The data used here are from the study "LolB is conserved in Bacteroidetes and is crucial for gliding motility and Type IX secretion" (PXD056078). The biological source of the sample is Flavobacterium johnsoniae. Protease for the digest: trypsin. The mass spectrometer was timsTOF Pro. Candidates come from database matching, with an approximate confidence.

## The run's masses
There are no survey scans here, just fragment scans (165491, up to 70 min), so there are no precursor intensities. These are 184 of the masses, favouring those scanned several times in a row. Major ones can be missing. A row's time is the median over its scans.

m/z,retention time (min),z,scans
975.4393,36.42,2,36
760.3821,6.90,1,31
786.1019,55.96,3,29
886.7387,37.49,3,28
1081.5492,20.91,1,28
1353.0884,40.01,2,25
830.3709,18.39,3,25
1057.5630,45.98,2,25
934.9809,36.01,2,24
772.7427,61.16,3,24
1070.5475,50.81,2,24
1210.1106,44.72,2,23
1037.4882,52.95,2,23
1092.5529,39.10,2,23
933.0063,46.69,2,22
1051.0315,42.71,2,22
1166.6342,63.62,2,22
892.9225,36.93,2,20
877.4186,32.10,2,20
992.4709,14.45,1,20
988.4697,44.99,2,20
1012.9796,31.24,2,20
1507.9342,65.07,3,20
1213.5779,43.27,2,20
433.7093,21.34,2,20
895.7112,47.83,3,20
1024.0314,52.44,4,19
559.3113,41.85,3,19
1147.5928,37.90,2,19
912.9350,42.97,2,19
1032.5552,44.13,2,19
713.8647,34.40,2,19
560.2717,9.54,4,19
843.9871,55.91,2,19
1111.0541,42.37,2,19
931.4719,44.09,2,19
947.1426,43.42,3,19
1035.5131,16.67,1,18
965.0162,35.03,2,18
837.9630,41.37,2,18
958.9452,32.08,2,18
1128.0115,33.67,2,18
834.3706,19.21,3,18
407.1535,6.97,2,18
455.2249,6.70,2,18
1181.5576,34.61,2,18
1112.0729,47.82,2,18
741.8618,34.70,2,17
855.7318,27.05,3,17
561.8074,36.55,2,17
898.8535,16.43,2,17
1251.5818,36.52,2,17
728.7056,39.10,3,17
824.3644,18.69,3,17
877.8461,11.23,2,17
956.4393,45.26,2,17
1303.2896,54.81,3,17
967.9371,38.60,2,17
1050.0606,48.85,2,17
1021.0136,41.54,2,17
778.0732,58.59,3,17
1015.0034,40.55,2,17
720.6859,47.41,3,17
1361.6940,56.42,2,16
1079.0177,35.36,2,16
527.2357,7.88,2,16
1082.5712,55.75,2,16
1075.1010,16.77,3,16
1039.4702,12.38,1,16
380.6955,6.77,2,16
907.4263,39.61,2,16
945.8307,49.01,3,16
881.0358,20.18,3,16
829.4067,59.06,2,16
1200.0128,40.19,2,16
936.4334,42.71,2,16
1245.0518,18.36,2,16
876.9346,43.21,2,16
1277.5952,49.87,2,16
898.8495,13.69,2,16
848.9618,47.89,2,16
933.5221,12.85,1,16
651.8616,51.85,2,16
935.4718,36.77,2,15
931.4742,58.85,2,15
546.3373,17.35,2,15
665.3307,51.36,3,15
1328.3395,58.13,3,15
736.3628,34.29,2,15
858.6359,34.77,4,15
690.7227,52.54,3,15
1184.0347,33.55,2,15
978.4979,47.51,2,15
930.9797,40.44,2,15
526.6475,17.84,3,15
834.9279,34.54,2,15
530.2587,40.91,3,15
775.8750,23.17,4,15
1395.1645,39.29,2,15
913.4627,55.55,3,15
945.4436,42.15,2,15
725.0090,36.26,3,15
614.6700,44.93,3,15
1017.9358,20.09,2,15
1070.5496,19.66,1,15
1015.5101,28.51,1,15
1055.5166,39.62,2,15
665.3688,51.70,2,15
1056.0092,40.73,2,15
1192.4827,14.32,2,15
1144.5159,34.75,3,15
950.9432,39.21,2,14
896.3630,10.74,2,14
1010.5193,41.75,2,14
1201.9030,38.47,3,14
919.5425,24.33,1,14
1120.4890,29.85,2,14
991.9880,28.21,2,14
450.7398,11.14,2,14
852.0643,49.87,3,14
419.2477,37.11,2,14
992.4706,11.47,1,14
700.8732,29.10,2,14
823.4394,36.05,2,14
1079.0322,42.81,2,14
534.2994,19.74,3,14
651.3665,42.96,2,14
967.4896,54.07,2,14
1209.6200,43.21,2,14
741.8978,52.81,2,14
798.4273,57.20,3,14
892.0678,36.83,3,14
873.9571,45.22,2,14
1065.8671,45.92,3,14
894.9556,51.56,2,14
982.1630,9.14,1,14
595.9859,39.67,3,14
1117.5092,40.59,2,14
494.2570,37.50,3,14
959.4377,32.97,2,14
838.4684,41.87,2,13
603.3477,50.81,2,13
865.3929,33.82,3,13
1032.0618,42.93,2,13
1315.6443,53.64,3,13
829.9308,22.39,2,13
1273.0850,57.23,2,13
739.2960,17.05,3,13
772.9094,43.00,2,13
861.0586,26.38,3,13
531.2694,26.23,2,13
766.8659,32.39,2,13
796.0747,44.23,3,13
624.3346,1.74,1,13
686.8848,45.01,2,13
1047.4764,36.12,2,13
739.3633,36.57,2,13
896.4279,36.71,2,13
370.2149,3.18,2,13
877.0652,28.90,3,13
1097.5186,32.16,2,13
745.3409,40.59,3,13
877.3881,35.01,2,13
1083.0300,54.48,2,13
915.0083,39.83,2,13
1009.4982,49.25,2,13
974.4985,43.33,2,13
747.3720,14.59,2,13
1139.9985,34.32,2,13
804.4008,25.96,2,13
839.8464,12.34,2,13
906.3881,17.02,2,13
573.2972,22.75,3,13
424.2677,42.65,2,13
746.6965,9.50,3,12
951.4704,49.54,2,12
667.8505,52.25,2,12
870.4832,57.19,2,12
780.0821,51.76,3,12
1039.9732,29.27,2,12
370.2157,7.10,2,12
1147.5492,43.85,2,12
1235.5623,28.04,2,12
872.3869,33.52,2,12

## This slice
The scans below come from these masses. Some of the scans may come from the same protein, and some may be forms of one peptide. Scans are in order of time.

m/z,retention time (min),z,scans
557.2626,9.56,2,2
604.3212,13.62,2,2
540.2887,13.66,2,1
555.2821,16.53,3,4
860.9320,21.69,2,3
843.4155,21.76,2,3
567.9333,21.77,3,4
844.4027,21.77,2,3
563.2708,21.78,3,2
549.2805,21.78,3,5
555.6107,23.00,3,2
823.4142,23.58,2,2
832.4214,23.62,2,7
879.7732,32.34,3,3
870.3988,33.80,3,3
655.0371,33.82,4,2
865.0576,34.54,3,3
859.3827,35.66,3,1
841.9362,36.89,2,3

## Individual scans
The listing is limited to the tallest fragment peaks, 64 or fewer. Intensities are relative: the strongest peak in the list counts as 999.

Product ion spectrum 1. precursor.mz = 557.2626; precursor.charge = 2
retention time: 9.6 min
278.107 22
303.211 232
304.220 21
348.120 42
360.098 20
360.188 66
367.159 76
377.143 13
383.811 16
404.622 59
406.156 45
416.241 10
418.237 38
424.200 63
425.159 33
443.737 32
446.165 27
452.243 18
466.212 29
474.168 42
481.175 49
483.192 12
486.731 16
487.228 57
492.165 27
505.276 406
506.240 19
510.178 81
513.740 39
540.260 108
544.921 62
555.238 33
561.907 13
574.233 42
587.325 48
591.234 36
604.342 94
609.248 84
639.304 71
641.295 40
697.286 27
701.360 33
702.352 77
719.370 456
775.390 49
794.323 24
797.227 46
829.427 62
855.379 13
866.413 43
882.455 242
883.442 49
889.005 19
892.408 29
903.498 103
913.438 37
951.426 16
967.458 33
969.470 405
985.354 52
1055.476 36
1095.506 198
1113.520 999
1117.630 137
Putative peptide: SGSYDVTDAAK
Confidence in the match: fairly high, 90%
Not ruled out: nothing close
Explained peaks:
278.107 22 none
303.211 232 none
304.220 21 none
348.120 42 none
360.098 20 none
360.188 66 y7++
367.159 76 none
377.143 13 b4-H2O
383.811 16 none
404.622 59 none
406.156 45 none
416.241 10 none
418.237 38 none
424.200 63 none
425.159 33 none
443.737 32 none
446.165 27 none
452.243 18 none
466.212 29 none
474.168 42 none
481.175 49 none
483.192 12 none
486.731 16 none
487.228 57 none
492.165 27 none
505.276 406 y5
506.240 19 none
510.178 81 none
513.740 39 y10++
540.260 108 none
544.921 62 none
555.238 33 none
561.907 13 none
574.233 42 none
587.325 48 none
591.234 36 none
604.342 94 y6
609.248 84 b6
639.304 71 none
641.295 40 none
697.286 27 none
701.360 33 y7-H2O
702.352 77 y7-NH3
719.370 456 y7
775.390 49 none
794.323 24 none
797.227 46 none
829.427 62 none
855.379 13 none
866.413 43 none
882.455 242 none
883.442 49 none
889.005 19 none
892.408 29 none
903.498 103 none
913.438 37 none
951.426 16 none
967.458 33 none
969.470 405 y9
985.354 52 none
1055.476 36 none
1095.506 198 none
1113.520 999 prec
1117.630 137 none

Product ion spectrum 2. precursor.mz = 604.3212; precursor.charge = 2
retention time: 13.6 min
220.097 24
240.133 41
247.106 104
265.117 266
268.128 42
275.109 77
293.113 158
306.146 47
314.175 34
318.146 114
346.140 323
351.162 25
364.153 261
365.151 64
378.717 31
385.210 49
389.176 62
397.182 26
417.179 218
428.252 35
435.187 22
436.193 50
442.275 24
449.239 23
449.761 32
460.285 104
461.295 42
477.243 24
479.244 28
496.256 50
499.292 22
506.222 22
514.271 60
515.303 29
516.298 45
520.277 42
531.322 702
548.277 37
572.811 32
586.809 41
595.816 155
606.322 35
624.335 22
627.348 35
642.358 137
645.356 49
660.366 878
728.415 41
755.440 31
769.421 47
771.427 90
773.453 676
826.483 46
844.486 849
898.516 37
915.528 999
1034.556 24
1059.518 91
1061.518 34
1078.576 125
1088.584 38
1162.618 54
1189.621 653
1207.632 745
Putative peptide: EYAALEAK[+57.0215]QK
Confidence in the match: medium, 70%
Not ruled out: nothing close
Explained peaks:
220.097 24 none
240.133 41 none
247.106 104 none
265.117 266 a2
268.128 42 none
275.109 77 none
293.113 158 b2
306.146 47 int YAA
314.175 34 none
318.146 114 none
346.140 323 b3-H2O
351.162 25 none
364.153 261 b3
365.151 64 none
378.717 31 y6-NH3++
385.210 49 int AALE
389.176 62 none
397.182 26 none
417.179 218 b4-H2O
428.252 35 none
435.187 22 b4
436.193 50 none
442.275 24 y3-H2O
449.239 23 none
449.761 32 y8-NH3++
460.285 104 y3
461.295 42 none
477.243 24 none
479.244 28 none
496.256 50 none
499.292 22 none
506.222 22 none
514.271 60 none
515.303 29 none
516.298 45 none
520.277 42 a5
531.322 702 y4
548.277 37 b5
572.811 32 none
586.809 41 none
595.816 155 prec-NH3++
606.322 35 none
624.335 22 none
627.348 35 none
642.358 137 y5-H2O
645.356 49 none
660.366 878 y5
728.415 41 none
755.440 31 y6-H2O
769.421 47 none
771.427 90 none
773.453 676 y6
826.483 46 y7-H2O
844.486 849 y7
898.516 37 y8-NH3
915.528 999 y8
1034.556 24 none
1059.518 91 none
1061.518 34 b9
1078.576 125 y9
1088.584 38 none
1162.618 54 none
1189.621 653 none
1207.632 745 prec

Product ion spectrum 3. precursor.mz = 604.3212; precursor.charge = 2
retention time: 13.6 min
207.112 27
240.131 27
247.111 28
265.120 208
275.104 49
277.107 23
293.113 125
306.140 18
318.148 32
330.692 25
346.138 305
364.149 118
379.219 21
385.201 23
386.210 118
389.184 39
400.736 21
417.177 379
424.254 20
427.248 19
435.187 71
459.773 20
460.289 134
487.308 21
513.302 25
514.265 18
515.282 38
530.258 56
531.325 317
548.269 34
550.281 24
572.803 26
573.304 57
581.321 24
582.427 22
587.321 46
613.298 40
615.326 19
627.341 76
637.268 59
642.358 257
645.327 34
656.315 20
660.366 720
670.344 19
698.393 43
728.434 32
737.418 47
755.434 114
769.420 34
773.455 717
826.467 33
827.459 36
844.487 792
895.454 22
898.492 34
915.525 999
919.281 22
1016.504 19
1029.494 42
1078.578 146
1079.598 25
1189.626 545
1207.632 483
Putative peptide: EYAALEAK[+57.0215]QK
Confidence in the match: medium, 70%
Not ruled out: nothing close
Explained peaks:
207.112 27 none
240.131 27 none
247.111 28 none
265.120 208 a2
275.104 49 b2-H2O
277.107 23 none
293.113 125 b2
306.140 18 none
318.148 32 none
330.692 25 y5++
346.138 305 b3-H2O
364.149 118 b3
379.219 21 none
385.201 23 none
386.210 118 none
389.184 39 none
400.736 21 none
417.177 379 b4-H2O
424.254 20 none
427.248 19 none
435.187 71 b4
459.773 20 none
460.289 134 y3
487.308 21 none
513.302 25 none
514.265 18 int EAK[+57.0215]Q
515.282 38 none
530.258 56 b5-H2O
531.325 317 y4
548.269 34 b5
550.281 24 none
572.803 26 none
573.304 57 none
581.321 24 none
582.427 22 none
587.321 46 none
613.298 40 none
615.326 19 none
627.341 76 none
637.268 59 none
642.358 257 y5-H2O
645.327 34 none
656.315 20 none
660.366 720 y5
670.344 19 none
698.393 43 none
728.434 32 none
737.418 47 none
755.434 114 y6-H2O
769.420 34 none
773.455 717 y6
826.467 33 y7-H2O
827.459 36 y7-NH3
844.487 792 y7
895.454 22 none
898.492 34 y8-NH3
915.525 999 y8
919.281 22 none
1016.504 19 none
1029.494 42 none
1078.578 146 y9
1079.598 25 none
1189.626 545 none
1207.632 483 prec

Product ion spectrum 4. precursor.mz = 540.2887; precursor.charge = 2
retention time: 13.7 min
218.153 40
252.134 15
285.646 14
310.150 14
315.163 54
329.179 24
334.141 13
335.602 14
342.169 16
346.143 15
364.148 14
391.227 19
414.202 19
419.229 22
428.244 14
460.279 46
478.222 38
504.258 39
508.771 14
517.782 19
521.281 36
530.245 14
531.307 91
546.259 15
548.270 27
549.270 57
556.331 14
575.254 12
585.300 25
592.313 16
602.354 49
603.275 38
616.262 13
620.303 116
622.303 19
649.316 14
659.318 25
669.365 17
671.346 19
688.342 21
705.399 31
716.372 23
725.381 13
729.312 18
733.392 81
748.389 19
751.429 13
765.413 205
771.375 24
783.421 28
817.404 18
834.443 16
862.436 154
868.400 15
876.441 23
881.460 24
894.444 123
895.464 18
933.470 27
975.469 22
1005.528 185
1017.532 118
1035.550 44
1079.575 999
Putative peptide: K[+57.0215]EYAALEAK
Confidence in the match: medium, 80%
Not ruled out: [+57.0215]-KEYAALEAK (very low, 10%)
Explained peaks for the first candidate:
218.153 40 y2
252.134 15 none
285.646 14 none
310.150 14 none
315.163 54 b2
329.179 24 y3-H2O
334.141 13 none
335.602 14 none
342.169 16 none
346.143 15 none
364.148 14 none
391.227 19 none
414.202 19 none
419.229 22 int YAAL
428.244 14 none
460.279 46 y4
478.222 38 b3
504.258 39 none
508.771 14 none
517.782 19 none
521.281 36 none
530.245 14 none
531.307 91 y5
546.259 15 none
548.270 27 none
549.270 57 b4
556.331 14 none
575.254 12 none
585.300 25 none
592.313 16 a5
602.354 49 y6
603.275 38 b5-NH3
616.262 13 none
620.303 116 b5
622.303 19 none
649.316 14 none
659.318 25 none
669.365 17 none
671.346 19 none
688.342 21 none
705.399 31 a6
716.372 23 b6-NH3
725.381 13 none
729.312 18 none
733.392 81 b6
748.389 19 y7-NH3
751.429 13 none
765.413 205 y7
771.375 24 none
783.421 28 none
817.404 18 none
834.443 16 a7
862.436 154 b7
868.400 15 none
876.441 23 y8-H2O
881.460 24 none
894.444 123 y8
895.464 18 none
933.470 27 b8
975.469 22 none
1005.528 185 none
1017.532 118 none
1035.550 44 none
1079.575 999 prec

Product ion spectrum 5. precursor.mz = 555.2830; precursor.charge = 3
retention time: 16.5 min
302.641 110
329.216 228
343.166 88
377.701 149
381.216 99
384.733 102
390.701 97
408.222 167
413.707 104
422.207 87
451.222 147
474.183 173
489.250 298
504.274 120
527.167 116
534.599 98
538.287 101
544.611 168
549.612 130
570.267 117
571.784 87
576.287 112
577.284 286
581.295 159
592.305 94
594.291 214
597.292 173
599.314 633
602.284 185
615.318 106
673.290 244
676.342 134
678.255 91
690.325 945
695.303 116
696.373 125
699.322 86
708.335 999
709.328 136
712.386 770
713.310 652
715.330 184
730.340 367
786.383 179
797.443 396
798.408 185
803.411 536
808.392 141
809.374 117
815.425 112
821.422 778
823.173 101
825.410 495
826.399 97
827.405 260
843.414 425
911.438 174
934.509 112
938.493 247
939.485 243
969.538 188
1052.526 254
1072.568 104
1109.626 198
Putative peptide: QKETQDLLNSC[+57.0215]TVK
Confidence in the match: fairly high, 90%
Not ruled out: nothing close
Explained peaks:
302.641 110 none
329.216 228 y3-H2O
343.166 88 none
377.701 149 none
381.216 99 none
384.733 102 none
390.701 97 none
408.222 167 none
413.707 104 b7-NH3++
422.207 87 b7++
451.222 147 none
474.183 173 int ETQD
489.250 298 y4-H2O
504.274 120 none
527.167 116 none
534.599 98 none
538.287 101 none
544.611 168 none
549.612 130 prec-NH3+++
570.267 117 none
571.784 87 none
576.287 112 y5-H2O
577.284 286 none
581.295 159 none
592.305 94 none
594.291 214 y5
597.292 173 b5-H2O
599.314 633 none
602.284 185 none
615.318 106 b5
673.290 244 none
676.342 134 none
678.255 91 none
690.325 945 y6-H2O
695.303 116 none
696.373 125 none
699.322 86 none
708.335 999 y6
709.328 136 none
712.386 770 none
713.310 652 b6-NH3
715.330 184 none
730.340 367 b6
786.383 179 none
797.443 396 none
798.408 185 none
803.411 536 y7-H2O
808.392 141 none
809.374 117 none
815.425 112 a7
821.422 778 y7
823.173 101 none
825.410 495 b7-H2O
826.399 97 b7-NH3
827.405 260 none
843.414 425 b7
911.438 174 none
934.509 112 y8
938.493 247 b8-H2O
939.485 243 b8-NH3
969.538 188 none
1052.526 254 b9-H2O
1072.568 104 none
1109.626 198 none

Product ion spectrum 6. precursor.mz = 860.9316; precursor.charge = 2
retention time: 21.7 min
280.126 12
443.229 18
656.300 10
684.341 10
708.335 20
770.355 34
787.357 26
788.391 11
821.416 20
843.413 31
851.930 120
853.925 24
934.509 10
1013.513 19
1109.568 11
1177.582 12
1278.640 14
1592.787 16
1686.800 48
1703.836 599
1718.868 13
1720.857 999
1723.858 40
Putative peptide: QK[+57.0215]ETQDLLNSC[+57.0215]TVK
Confidence in the match: very low, 35%
Not ruled out: nothing close
Explained peaks:
280.126 12 none
443.229 18 b3
656.300 10 none
684.341 10 none
708.335 20 y6
770.355 34 none
787.357 26 b6
788.391 11 y13-NH3++
821.416 20 y7
843.413 31 none
851.930 120 prec-H2O++
853.925 24 none
934.509 10 y8
1013.513 19 b8
1109.568 11 b9-H2O
1177.582 12 y10
1278.640 14 y11
1592.787 16 y13
1686.800 48 none
1703.836 599 none
1718.868 13 none
1720.857 999 prec
1723.858 40 none

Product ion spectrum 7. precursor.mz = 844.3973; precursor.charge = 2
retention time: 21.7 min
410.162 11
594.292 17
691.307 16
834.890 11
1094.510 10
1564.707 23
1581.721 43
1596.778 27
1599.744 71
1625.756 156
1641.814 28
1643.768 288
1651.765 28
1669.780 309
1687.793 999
Putative peptide: QKETQDLLNSC[+57.0215]TVK plus an aluminium ion in place of three protons (+23.958 Da), site not determined
Confidence in the match: low, 40%
Not ruled out: nothing close
Explained peaks:
410.162 11 b3
594.292 17 y5
691.307 16 y6-NH3
834.890 11 none
1094.510 10 b9
1564.707 23 none
1581.721 43 none
1596.778 27 none
1599.744 71 none
1625.756 156 none
1641.814 28 none
1643.768 288 none
1651.765 28 none
1669.780 309 none
1687.793 999 prec

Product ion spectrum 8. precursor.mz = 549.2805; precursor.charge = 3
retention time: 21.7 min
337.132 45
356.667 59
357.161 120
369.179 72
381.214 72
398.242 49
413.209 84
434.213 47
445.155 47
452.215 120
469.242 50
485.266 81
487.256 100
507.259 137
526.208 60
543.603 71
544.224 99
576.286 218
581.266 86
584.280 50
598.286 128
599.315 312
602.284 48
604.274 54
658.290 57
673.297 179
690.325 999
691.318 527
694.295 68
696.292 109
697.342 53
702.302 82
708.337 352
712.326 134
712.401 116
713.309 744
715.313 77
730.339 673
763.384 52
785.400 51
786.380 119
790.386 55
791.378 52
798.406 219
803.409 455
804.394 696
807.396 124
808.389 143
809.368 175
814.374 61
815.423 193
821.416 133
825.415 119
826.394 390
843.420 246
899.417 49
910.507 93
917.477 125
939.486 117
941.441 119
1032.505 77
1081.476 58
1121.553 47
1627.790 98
Putative peptide: QKETQDLLNS[-18.0106]C[+57.0215]TVK
Confidence in the match: low, 40%
Not ruled out: nothing close
Explained peaks:
337.132 45 none
356.667 59 b6-H2O++
357.161 120 b6-NH3++
369.179 72 b3-NH3
381.214 72 none
398.242 49 none
413.209 84 b7-H2O++
434.213 47 none
445.155 47 none
452.215 120 none
469.242 50 b4-H2O
485.266 81 none
487.256 100 b4
507.259 137 y4
526.208 60 none
543.603 71 prec-NH3+++
544.224 99 none
576.286 218 y5
581.266 86 none
584.280 50 none
598.286 128 b5-NH3
599.315 312 none
602.284 48 none
604.274 54 none
658.290 57 none
673.297 179 y6-NH3
690.325 999 y6
691.318 527 none
694.295 68 none
696.292 109 none
697.342 53 none
702.302 82 none
708.337 352 none
712.326 134 b6-H2O
712.401 116 none
713.309 744 b6-NH3
715.313 77 none
730.339 673 b6
763.384 52 none
785.400 51 y7-H2O
786.380 119 y7-NH3
790.386 55 none
791.378 52 none
798.406 219 none
803.409 455 y7
804.394 696 none
807.396 124 none
808.389 143 none
809.368 175 none
814.374 61 none
815.423 193 a7
821.416 133 none
825.415 119 b7-H2O
826.394 390 b7-NH3
843.420 246 b7
899.417 49 none
910.507 93 none
917.477 125 none
939.486 117 b8-NH3
941.441 119 none
1032.505 77 none
1081.476 58 none
1121.553 47 b10-H2O
1627.790 98 none

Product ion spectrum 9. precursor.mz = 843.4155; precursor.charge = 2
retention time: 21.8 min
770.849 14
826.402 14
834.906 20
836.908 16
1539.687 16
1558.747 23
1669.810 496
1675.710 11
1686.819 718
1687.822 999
Putative peptide: QKETQDLLNSC[+57.0215]TVK with a sodium ion in place of a proton (+21.982 Da) (unlocalised)
Confidence in the match: very low, 25%
Not ruled out: nothing close
Explained peaks:
770.849 14 none
826.402 14 none
834.906 20 prec-NH3++
836.908 16 none
1539.687 16 b13
1558.747 23 none
1669.810 496 none
1675.710 11 none
1686.819 718 none
1687.822 999 none

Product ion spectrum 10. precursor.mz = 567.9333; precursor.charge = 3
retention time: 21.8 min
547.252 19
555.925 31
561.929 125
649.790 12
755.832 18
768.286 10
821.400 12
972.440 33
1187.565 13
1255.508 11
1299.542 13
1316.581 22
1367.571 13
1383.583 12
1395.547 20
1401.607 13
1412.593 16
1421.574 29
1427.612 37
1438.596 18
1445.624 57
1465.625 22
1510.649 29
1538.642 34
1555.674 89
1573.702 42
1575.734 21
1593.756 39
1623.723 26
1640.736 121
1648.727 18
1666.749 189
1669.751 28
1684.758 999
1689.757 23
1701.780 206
Putative peptide: QKETQDLLNSC[+57.0215]TVK plus a potassium ion in place of a proton (+37.956 Da), site not determined
Confidence in the match: low, 40%
Not ruled out: nothing close
Explained peaks:
547.252 19 none
555.925 31 none
561.929 125 prec-H2O+++
649.790 12 y11-H2O++
755.832 18 none
768.286 10 b6
821.400 12 none
972.440 33 none
1187.565 13 none
1255.508 11 none
1299.542 13 none
1316.581 22 y11
1367.571 13 none
1383.583 12 none
1395.547 20 none
1401.607 13 none
1412.593 16 none
1421.574 29 none
1427.612 37 y12-H2O
1438.596 18 b12-H2O
1445.624 57 y12
1465.625 22 none
1510.649 29 none
1538.642 34 b13-NH3
1555.674 89 b13
1573.702 42 none
1575.734 21 none
1593.756 39 none
1623.723 26 none
1640.736 121 none
1648.727 18 none
1666.749 189 none
1669.751 28 none
1684.758 999 none
1689.757 23 none
1701.780 206 prec

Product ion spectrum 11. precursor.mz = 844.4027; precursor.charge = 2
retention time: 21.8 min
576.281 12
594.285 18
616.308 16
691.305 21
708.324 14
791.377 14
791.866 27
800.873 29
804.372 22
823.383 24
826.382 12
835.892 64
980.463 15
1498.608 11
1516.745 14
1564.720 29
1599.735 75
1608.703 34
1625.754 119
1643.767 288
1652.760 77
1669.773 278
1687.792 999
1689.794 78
Putative peptide: QKETQDLLNSC[+57.0215]TVK, carrying an aluminium ion in place of three protons (+23.958 Da) at an undetermined site
Confidence in the match: low, 40%
Not ruled out: nothing close
Explained peaks:
576.281 12 y5-H2O
594.285 18 y5
616.308 16 none
691.305 21 y6-NH3
708.324 14 y6
791.377 14 none
791.866 27 none
800.873 29 none
804.372 22 none
823.383 24 none
826.382 12 none
835.892 64 prec-NH3++
980.463 15 b8
1498.608 11 none
1516.745 14 none
1564.720 29 none
1599.735 75 none
1608.703 34 none
1625.754 119 none
1643.767 288 none
1652.760 77 none
1669.773 278 none
1687.792 999 prec
1689.794 78 none

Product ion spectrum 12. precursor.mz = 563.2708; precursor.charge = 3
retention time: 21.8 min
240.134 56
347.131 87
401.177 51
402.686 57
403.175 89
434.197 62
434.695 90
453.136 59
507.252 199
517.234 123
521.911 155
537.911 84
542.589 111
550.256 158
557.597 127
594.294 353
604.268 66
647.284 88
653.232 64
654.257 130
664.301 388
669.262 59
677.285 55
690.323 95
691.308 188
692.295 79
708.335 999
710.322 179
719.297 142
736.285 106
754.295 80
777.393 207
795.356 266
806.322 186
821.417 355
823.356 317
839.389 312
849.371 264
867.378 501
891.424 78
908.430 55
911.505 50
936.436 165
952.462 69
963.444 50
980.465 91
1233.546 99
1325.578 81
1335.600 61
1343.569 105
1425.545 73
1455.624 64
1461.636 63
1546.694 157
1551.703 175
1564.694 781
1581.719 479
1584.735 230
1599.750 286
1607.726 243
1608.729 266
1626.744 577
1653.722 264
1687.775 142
Putative peptide: QKETQDLLNSC[+57.0215]TVK plus an aluminium ion in place of three protons (+23.958 Da), site not determined
Confidence in the match: low, 40%
Not ruled out: nothing close
Explained peaks:
240.134 56 b2-NH3
347.131 87 none
401.177 51 none
402.686 57 none
403.175 89 none
434.197 62 b7++
434.695 90 none
453.136 59 none
507.252 199 y4
517.234 123 none
521.911 155 none
537.911 84 none
542.589 111 none
550.256 158 none
557.597 127 prec-NH3+++
594.294 353 y5
604.268 66 none
647.284 88 none
653.232 64 none
654.257 130 none
664.301 388 none
669.262 59 none
677.285 55 none
690.323 95 y6-H2O
691.308 188 y6-NH3
692.295 79 none
708.335 999 y6
710.322 179 none
719.297 142 none
736.285 106 b6-H2O
754.295 80 b6
777.393 207 none
795.356 266 none
806.322 186 none
821.417 355 y7
823.356 317 none
839.389 312 a7
849.371 264 b7-H2O
867.378 501 b7
891.424 78 none
908.430 55 none
911.505 50 none
936.436 165 none
952.462 69 a8
963.444 50 b8-NH3
980.465 91 b8
1233.546 99 none
1325.578 81 none
1335.600 61 none
1343.569 105 none
1425.545 73 none
1455.624 64 none
1461.636 63 none
1546.694 157 none
1551.703 175 none
1564.694 781 none
1581.719 479 none
1584.735 230 none
1599.750 286 none
1607.726 243 none
1608.729 266 none
1626.744 577 none
1653.722 264 none
1687.775 142 none

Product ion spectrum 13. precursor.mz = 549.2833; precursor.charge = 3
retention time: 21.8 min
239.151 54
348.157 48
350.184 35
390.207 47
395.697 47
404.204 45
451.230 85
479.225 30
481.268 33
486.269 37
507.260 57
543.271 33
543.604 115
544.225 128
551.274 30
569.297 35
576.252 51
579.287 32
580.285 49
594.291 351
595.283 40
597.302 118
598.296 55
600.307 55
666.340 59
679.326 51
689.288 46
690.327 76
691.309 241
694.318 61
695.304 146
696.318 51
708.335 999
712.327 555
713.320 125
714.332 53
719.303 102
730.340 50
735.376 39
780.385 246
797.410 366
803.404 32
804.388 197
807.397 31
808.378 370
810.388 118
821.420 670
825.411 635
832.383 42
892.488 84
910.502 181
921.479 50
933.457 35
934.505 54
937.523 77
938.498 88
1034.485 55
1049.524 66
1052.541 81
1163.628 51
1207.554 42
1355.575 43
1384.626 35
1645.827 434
Putative peptide: QKE[-18.0106]TQDLLNSC[+57.0215]TVK
Confidence in the match: very low, 25%
Not ruled out: QKET[-18.0106]QDLLNSC[+57.0215]TVK (very low, 10%)
Explained peaks for the first candidate:
239.151 54 b2-H2O
348.157 48 b6-NH3++
350.184 35 b3-H2O
390.207 47 none
395.697 47 none
404.204 45 b7-H2O++
451.230 85 b4-H2O
479.225 30 none
481.268 33 none
486.269 37 none
507.260 57 y4
543.271 33 prec-H2O+++
543.604 115 prec-NH3+++
544.225 128 none
551.274 30 none
569.297 35 none
576.252 51 none
579.287 32 b5-H2O
580.285 49 none
594.291 351 y5
595.283 40 none
597.302 118 b5
598.296 55 none
600.307 55 none
666.340 59 none
679.326 51 none
689.288 46 none
690.327 76 y6-H2O
691.309 241 y6-NH3
694.318 61 b6-H2O
695.304 146 b6-NH3
696.318 51 none
708.335 999 y6
712.327 555 b6
713.320 125 none
714.332 53 none
719.303 102 none
730.340 50 none
735.376 39 none
780.385 246 none
797.410 366 none
803.404 32 y7-H2O
804.388 197 y7-NH3
807.397 31 b7-H2O
808.378 370 b7-NH3
810.388 118 none
821.420 670 y7
825.411 635 b7
832.383 42 none
892.488 84 none
910.502 181 a8
921.479 50 none
933.457 35 none
934.505 54 y8
937.523 77 none
938.498 88 b8
1034.485 55 none
1049.524 66 y9
1052.541 81 b9
1163.628 51 none
1207.554 42 none
1355.575 43 none
1384.626 35 none
1645.827 434 prec

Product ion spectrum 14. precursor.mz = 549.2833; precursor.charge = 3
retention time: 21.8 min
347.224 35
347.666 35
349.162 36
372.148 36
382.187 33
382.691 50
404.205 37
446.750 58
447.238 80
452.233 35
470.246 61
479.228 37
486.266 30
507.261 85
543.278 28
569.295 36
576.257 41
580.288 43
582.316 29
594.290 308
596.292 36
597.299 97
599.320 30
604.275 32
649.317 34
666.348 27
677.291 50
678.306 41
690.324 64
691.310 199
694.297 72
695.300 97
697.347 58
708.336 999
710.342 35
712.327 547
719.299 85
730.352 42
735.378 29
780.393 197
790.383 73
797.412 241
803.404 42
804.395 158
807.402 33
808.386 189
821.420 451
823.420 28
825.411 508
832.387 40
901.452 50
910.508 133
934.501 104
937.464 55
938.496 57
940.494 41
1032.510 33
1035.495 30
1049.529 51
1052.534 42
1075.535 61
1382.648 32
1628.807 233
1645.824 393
Compared with scan 5, the neutral mass is about 18.00 Da lighter. The peaks in common include scan 5's y5, y6, y7 and y8. Moved by the same mass: that scan's b6 to 712.327, b7 to 825.411.
Putative peptide: QKET[-18.0106]QDLLNSC[+57.0215]TVK
Confidence in the match: low, 55%
Not ruled out: QKE[-18.0106]TQDLLNSC[+57.0215]TVK (very low, 30%)
Explained peaks for the first candidate:
347.224 35 none
347.666 35 b6-H2O++
349.162 36 none
372.148 36 none
382.187 33 none
382.691 50 none
404.205 37 b7-H2O++
446.750 58 none
447.238 80 none
452.233 35 none
470.246 61 none
479.228 37 none
486.266 30 none
507.261 85 y4
543.278 28 prec-H2O+++
569.295 36 none
576.257 41 none
580.288 43 y10-H2O++
582.316 29 none
594.290 308 y5
596.292 36 none
597.299 97 b5
599.320 30 none
604.275 32 none
649.317 34 none
666.348 27 none
677.291 50 none
678.306 41 none
690.324 64 y6-H2O
691.310 199 y6-NH3
694.297 72 none
695.300 97 b6-NH3
697.347 58 none
708.336 999 y6
710.342 35 none
712.327 547 b6
719.299 85 none
730.352 42 none
735.378 29 none
780.393 197 none
790.383 73 none
797.412 241 a7
803.404 42 y7-H2O
804.395 158 y7-NH3
807.402 33 b7-H2O
808.386 189 b7-NH3
821.420 451 y7
823.420 28 prec++
825.411 508 b7
832.387 40 none
901.452 50 none
910.508 133 none
934.501 104 y8
937.464 55 none
938.496 57 b8
940.494 41 none
1032.510 33 y9-NH3
1035.495 30 none
1049.529 51 y9
1052.534 42 b9
1075.535 61 none
1382.648 32 b12-H2O
1628.807 233 none
1645.824 393 prec

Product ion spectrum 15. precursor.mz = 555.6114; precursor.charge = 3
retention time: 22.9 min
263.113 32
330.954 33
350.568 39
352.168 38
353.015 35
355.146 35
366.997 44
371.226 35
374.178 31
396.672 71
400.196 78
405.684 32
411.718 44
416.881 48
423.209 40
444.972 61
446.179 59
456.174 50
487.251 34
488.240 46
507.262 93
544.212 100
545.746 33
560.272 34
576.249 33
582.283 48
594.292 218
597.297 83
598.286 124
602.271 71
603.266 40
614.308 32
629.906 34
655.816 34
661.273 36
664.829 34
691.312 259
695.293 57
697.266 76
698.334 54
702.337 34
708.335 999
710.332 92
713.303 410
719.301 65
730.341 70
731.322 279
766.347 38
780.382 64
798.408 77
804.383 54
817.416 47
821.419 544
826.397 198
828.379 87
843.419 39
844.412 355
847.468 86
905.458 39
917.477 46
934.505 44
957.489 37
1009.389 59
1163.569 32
Compared with scan 5, the neutral mass is about 0.99 Da heavier. Shared peaks include scan 5's y5, y6, y7 and y8. Shifted by that mass: that scan's b6 to 731.322, b7 to 844.412.
Putative peptide: Q[+0.9840]KETQDLLNSC[+57.0215]TVK
Confidence in the match: medium, 65%
Not ruled out: QKETQ[+0.9840]DLLNSC[+57.0215]TVK (very low, 30%)
Explained peaks for the first candidate:
263.113 32 none
330.954 33 none
350.568 39 none
352.168 38 none
353.015 35 none
355.146 35 none
366.997 44 none
371.226 35 none
374.178 31 none
396.672 71 none
400.196 78 none
405.684 32 none
411.718 44 none
416.881 48 none
423.209 40 none
444.972 61 none
446.179 59 none
456.174 50 none
487.251 34 int KETQ
488.240 46 b4
507.262 93 y4
544.212 100 none
545.746 33 none
560.272 34 none
576.249 33 none
582.283 48 none
594.292 218 y5
597.297 83 none
598.286 124 b5-H2O
602.271 71 none
603.266 40 none
614.308 32 none
629.906 34 none
655.816 34 none
661.273 36 none
664.829 34 none
691.312 259 y6-NH3
695.293 57 none
697.266 76 none
698.334 54 none
702.337 34 none
708.335 999 y6
710.332 92 b12++
713.303 410 b6-H2O
719.301 65 none
730.341 70 none
731.322 279 b6
766.347 38 none
780.382 64 none
798.408 77 none
804.383 54 none
817.416 47 none
821.419 544 y7
826.397 198 b7-H2O
828.379 87 none
843.419 39 none
844.412 355 b7
847.468 86 none
905.458 39 none
917.477 46 y8-NH3
934.505 44 y8
957.489 37 b8
1009.389 59 none
1163.569 32 none

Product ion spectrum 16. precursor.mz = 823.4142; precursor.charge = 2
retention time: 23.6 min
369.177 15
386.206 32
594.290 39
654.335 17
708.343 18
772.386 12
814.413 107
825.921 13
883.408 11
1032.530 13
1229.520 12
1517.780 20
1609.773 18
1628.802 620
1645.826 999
Putative peptide: QKET[-18.0106]QDLLNSC[+57.0215]TVK
Confidence in the match: very low, 20%
Not ruled out: QKETQD[-18.0106]LLNSC[+57.0215]TVK (very low, 15%)
Explained peaks for the first candidate:
369.177 15 b3-NH3
386.206 32 b3
594.290 39 y5
654.335 17 none
708.343 18 y6
772.386 12 none
814.413 107 prec-H2O++
825.921 13 none
883.408 11 none
1032.530 13 none
1229.520 12 none
1517.780 20 y13
1609.773 18 none
1628.802 620 none
1645.826 999 prec

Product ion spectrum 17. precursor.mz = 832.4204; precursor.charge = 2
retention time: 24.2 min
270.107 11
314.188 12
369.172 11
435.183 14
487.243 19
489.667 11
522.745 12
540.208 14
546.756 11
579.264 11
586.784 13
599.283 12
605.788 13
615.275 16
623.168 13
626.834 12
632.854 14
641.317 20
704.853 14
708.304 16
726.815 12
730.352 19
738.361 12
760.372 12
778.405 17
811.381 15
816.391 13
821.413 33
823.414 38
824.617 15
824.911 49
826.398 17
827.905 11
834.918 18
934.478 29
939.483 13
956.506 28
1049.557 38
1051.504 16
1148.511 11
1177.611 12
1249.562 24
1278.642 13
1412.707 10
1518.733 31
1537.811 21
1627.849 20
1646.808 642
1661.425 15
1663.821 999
Putative peptide: QKETQDLLNSC[+57.0215]TVK
Confidence in the match: fairly high, 90%
Not ruled out: nothing close
Explained peaks:
270.107 11 none
314.188 12 none
369.172 11 b3-NH3
435.183 14 none
487.243 19 b4
489.667 11 none
522.745 12 none
540.208 14 none
546.756 11 none
579.264 11 none
586.784 13 none
599.283 12 none
605.788 13 none
615.275 16 none
623.168 13 none
626.834 12 none
632.854 14 none
641.317 20 none
704.853 14 none
708.304 16 none
726.815 12 none
730.352 19 none
738.361 12 none
760.372 12 none
778.405 17 none
811.381 15 none
816.391 13 none
821.413 33 y7
823.414 38 prec-H2O++
824.617 15 none
824.911 49 none
826.398 17 b7-NH3
827.905 11 none
834.918 18 none
934.478 29 none
939.483 13 b8-NH3
956.506 28 b8
1049.557 38 none
1051.504 16 none
1148.511 11 none
1177.611 12 y10
1249.562 24 none
1278.642 13 y11
1412.707 10 none
1518.733 31 y13-NH3
1537.811 21 none
1627.849 20 none
1646.808 642 none
1661.425 15 none
1663.821 999 none

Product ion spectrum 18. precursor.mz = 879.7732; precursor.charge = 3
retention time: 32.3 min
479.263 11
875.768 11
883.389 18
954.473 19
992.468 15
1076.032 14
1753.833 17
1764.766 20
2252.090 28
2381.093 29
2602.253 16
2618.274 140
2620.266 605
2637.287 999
Putative peptide: QKETQDLLNSC[+57.0215]TVKLNSC[+57.0215]LEEK
Confidence in the match: low, 60%
Not ruled out: nothing close
Explained peaks:
479.263 11 none
875.768 11 none
883.389 18 none
954.473 19 y16++
992.468 15 y8
1076.032 14 y18++
1753.833 17 none
1764.766 20 none
2252.090 28 y19
2381.093 29 y20
2602.253 16 none
2618.274 140 none
2620.266 605 none
2637.287 999 prec

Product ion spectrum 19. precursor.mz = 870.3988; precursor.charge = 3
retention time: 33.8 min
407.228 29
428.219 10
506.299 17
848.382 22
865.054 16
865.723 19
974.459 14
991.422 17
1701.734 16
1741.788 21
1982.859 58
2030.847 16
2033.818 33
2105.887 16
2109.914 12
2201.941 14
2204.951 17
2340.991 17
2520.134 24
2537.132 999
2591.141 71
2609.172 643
Putative peptide: VVNDKPDFEC[+57.0215]M[+15.9949]VEGHTDNVPYK
Confidence in the match: low, 60%
Not ruled out: nothing close
Explained peaks:
407.228 29 y3
428.219 10 b4
506.299 17 y4
848.382 22 none
865.054 16 none
865.723 19 none
974.459 14 none
991.422 17 none
1701.734 16 none
1741.788 21 none
1982.859 58 none
2030.847 16 none
2033.818 33 none
2105.887 16 none
2109.914 12 none
2201.941 14 none
2204.951 17 none
2340.991 17 none
2520.134 24 none
2537.132 999 none
2591.141 71 none
2609.172 643 prec

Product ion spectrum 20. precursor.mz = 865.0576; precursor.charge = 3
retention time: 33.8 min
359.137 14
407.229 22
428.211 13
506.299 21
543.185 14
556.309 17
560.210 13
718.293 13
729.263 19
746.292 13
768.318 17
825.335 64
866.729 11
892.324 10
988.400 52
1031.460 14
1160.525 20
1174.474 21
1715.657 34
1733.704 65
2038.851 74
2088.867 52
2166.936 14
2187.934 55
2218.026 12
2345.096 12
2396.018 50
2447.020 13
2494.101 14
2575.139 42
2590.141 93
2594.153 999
Putative peptide: VVNDKPDFEC[+57.0215]MVEGHTDNVPYK
Confidence in the match: fairly high, 90%
Not ruled out: nothing close
Explained peaks:
359.137 14 none
407.229 22 y3
428.211 13 b4
506.299 21 y4
543.185 14 none
556.309 17 b5
560.210 13 none
718.293 13 none
729.263 19 none
746.292 13 none
768.318 17 none
825.335 64 none
866.729 11 none
892.324 10 none
988.400 52 none
1031.460 14 none
1160.525 20 none
1174.474 21 none
1715.657 34 none
1733.704 65 none
2038.851 74 none
2088.867 52 none
2166.936 14 none
2187.934 55 none
2218.026 12 none
2345.096 12 none
2396.018 50 none
2447.020 13 none
2494.101 14 y21
2575.139 42 none
2590.141 93 none
2594.153 999 none

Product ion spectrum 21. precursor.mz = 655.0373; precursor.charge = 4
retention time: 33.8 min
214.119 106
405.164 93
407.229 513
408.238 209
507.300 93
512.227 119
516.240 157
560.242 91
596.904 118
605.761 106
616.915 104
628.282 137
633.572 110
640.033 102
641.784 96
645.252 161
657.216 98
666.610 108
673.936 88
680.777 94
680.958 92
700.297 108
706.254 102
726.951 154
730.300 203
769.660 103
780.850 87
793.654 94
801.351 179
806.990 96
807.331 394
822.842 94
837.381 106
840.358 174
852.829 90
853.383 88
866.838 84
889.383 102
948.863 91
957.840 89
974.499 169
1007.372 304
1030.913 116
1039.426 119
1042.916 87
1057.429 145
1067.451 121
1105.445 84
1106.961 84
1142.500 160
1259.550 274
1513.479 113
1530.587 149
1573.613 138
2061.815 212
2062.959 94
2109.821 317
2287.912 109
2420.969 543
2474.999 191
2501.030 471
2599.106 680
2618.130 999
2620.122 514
Putative peptide: unidentified

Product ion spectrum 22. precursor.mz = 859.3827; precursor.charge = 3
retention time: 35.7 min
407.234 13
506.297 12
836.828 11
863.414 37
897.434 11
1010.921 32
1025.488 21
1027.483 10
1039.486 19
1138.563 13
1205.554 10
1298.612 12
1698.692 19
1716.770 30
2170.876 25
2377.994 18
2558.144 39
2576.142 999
Putative peptide: no peptide assigned

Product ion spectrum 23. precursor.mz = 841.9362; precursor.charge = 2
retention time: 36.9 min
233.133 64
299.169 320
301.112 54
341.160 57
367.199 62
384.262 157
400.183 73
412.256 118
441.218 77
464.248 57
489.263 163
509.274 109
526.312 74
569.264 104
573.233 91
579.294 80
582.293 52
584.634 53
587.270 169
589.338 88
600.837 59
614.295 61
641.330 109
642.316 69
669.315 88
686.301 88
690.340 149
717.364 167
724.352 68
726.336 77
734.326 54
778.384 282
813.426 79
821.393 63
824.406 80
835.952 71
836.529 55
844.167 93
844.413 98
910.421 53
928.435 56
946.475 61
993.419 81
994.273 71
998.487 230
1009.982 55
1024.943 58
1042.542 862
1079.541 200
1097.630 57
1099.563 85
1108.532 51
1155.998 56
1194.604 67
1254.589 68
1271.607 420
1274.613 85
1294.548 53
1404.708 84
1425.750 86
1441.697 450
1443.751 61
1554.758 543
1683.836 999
Putative peptide: GAVGINDPDIEINVEK
Confidence in the match: low, 60%
Not ruled out: nothing close
Explained peaks:
233.133 64 none
299.169 320 none
301.112 54 none
341.160 57 none
367.199 62 none
384.262 157 none
400.183 73 none
412.256 118 none
441.218 77 none
464.248 57 none
489.263 163 y4
509.274 109 none
526.312 74 none
569.264 104 none
573.233 91 none
579.294 80 none
582.293 52 none
584.634 53 none
587.270 169 none
589.338 88 none
600.837 59 none
614.295 61 none
641.330 109 none
642.316 69 none
669.315 88 none
686.301 88 none
690.340 149 none
717.364 167 none
724.352 68 b8
726.336 77 none
734.326 54 none
778.384 282 none
813.426 79 y15++
821.393 63 b9-H2O
824.406 80 none
835.952 71 none
836.529 55 none
844.167 93 none
844.413 98 none
910.421 53 none
928.435 56 none
946.475 61 none
993.419 81 none
994.273 71 none
998.487 230 none
1009.982 55 none
1024.943 58 none
1042.542 862 none
1079.541 200 none
1097.630 57 none
1099.563 85 none
1108.532 51 none
1155.998 56 none
1194.604 67 b12
1254.589 68 none
1271.607 420 none
1274.613 85 none
1294.548 53 none
1404.708 84 none
1425.750 86 none
1441.697 450 none
1443.751 61 none
1554.758 543 none
1683.836 999 none

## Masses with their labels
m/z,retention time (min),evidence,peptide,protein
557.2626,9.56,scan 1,SGSYDVTDAAK,a variant or close relative of Chemotaxis protein MotB (A0A1M5SNU0)
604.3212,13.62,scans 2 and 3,EYAALEAK[+57.0215]QK (uncertain),"Chemotaxis protein MotB (A0A1M5SNU0), if the peptide is right"
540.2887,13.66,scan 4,K[+57.0215]EYAALEAK (site uncertain),Chemotaxis protein MotB (A0A1M5SNU0)
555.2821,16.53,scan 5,QKETQDLLNSC[+57.0215]TVK,Chemotaxis protein MotB (A0A1M5SNU0)
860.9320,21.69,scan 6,QK[+57.0215]ETQDLLNSC[+57.0215]TVK (only a guess),"Chemotaxis protein MotB (A0A1M5SNU0), if the peptide is right"
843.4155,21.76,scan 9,QKETQDLLNSC[+57.0215]TVK with a sodium ion in place of a proton (+21.982 Da); the site is not settled (only a guess),"Chemotaxis protein MotB (A0A1M5SNU0), if the peptide is right"
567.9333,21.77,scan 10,"QKETQDLLNSC[+57.0215]TVK and a potassium ion in place of a proton (+37.956 Da), position not fixed by the fragments (only a guess)","Chemotaxis protein MotB (A0A1M5SNU0), if the peptide is right"
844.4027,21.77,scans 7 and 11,"QKETQDLLNSC[+57.0215]TVK plus an aluminium ion in place of three protons (+23.958 Da), site not determined (only a guess)","Chemotaxis protein MotB (A0A1M5SNU0), if the peptide is right"
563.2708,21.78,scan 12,QKETQDLLNSC[+57.0215]TVK with an aluminium ion in place of three protons (+23.958 Da); the site is not settled (only a guess),"Chemotaxis protein MotB (A0A1M5SNU0), if the peptide is right"
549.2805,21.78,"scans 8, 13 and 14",QKET[-18.0106]QDLLNSC[+57.0215]TVK (site uncertain),Chemotaxis protein MotB (A0A1M5SNU0)
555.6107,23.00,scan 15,Q[+0.9840]KETQDLLNSC[+57.0215]TVK (site uncertain),Chemotaxis protein MotB (A0A1M5SNU0)
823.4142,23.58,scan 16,QKET[-18.0106]QDLLNSC[+57.0215]TVK (only a guess),"Chemotaxis protein MotB (A0A1M5SNU0), if the peptide is right"
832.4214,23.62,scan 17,QKETQDLLNSC[+57.0215]TVK,Chemotaxis protein MotB (A0A1M5SNU0)
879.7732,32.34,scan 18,QKETQDLLNSC[+57.0215]TVKLNSC[+57.0215]LEEK (uncertain),"Chemotaxis protein MotB (A0A1M5SNU0), if the peptide is right"
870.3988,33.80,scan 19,VVNDKPDFEC[+57.0215]M[+15.9949]VEGHTDNVPYK (uncertain),"a variant or close relative of Chemotaxis protein MotB (A0A1M5SNU0), if the peptide is right"
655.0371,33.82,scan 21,no label,-
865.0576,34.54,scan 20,VVNDKPDFEC[+57.0215]MVEGHTDNVPYK,a variant or close relative of Chemotaxis protein MotB (A0A1M5SNU0)
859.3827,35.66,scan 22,no label,-
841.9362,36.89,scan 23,GAVGINDPDIEINVEK (uncertain),"a variant or close relative of Chemotaxis protein MotB (A0A1M5SNU0), if the peptide is right"

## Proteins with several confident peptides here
- Scans 1, 4, 5, 14, 15, 17 and 20: 4 peptides of Chemotaxis protein MotB (SAMN05444388_11065, A0A1M5SNU0) or of its close relatives. Scans 2, 3, 6, 7, 8, 9, 10, 11, 12, 13, 16, 18, 19 and 23 may belong here too.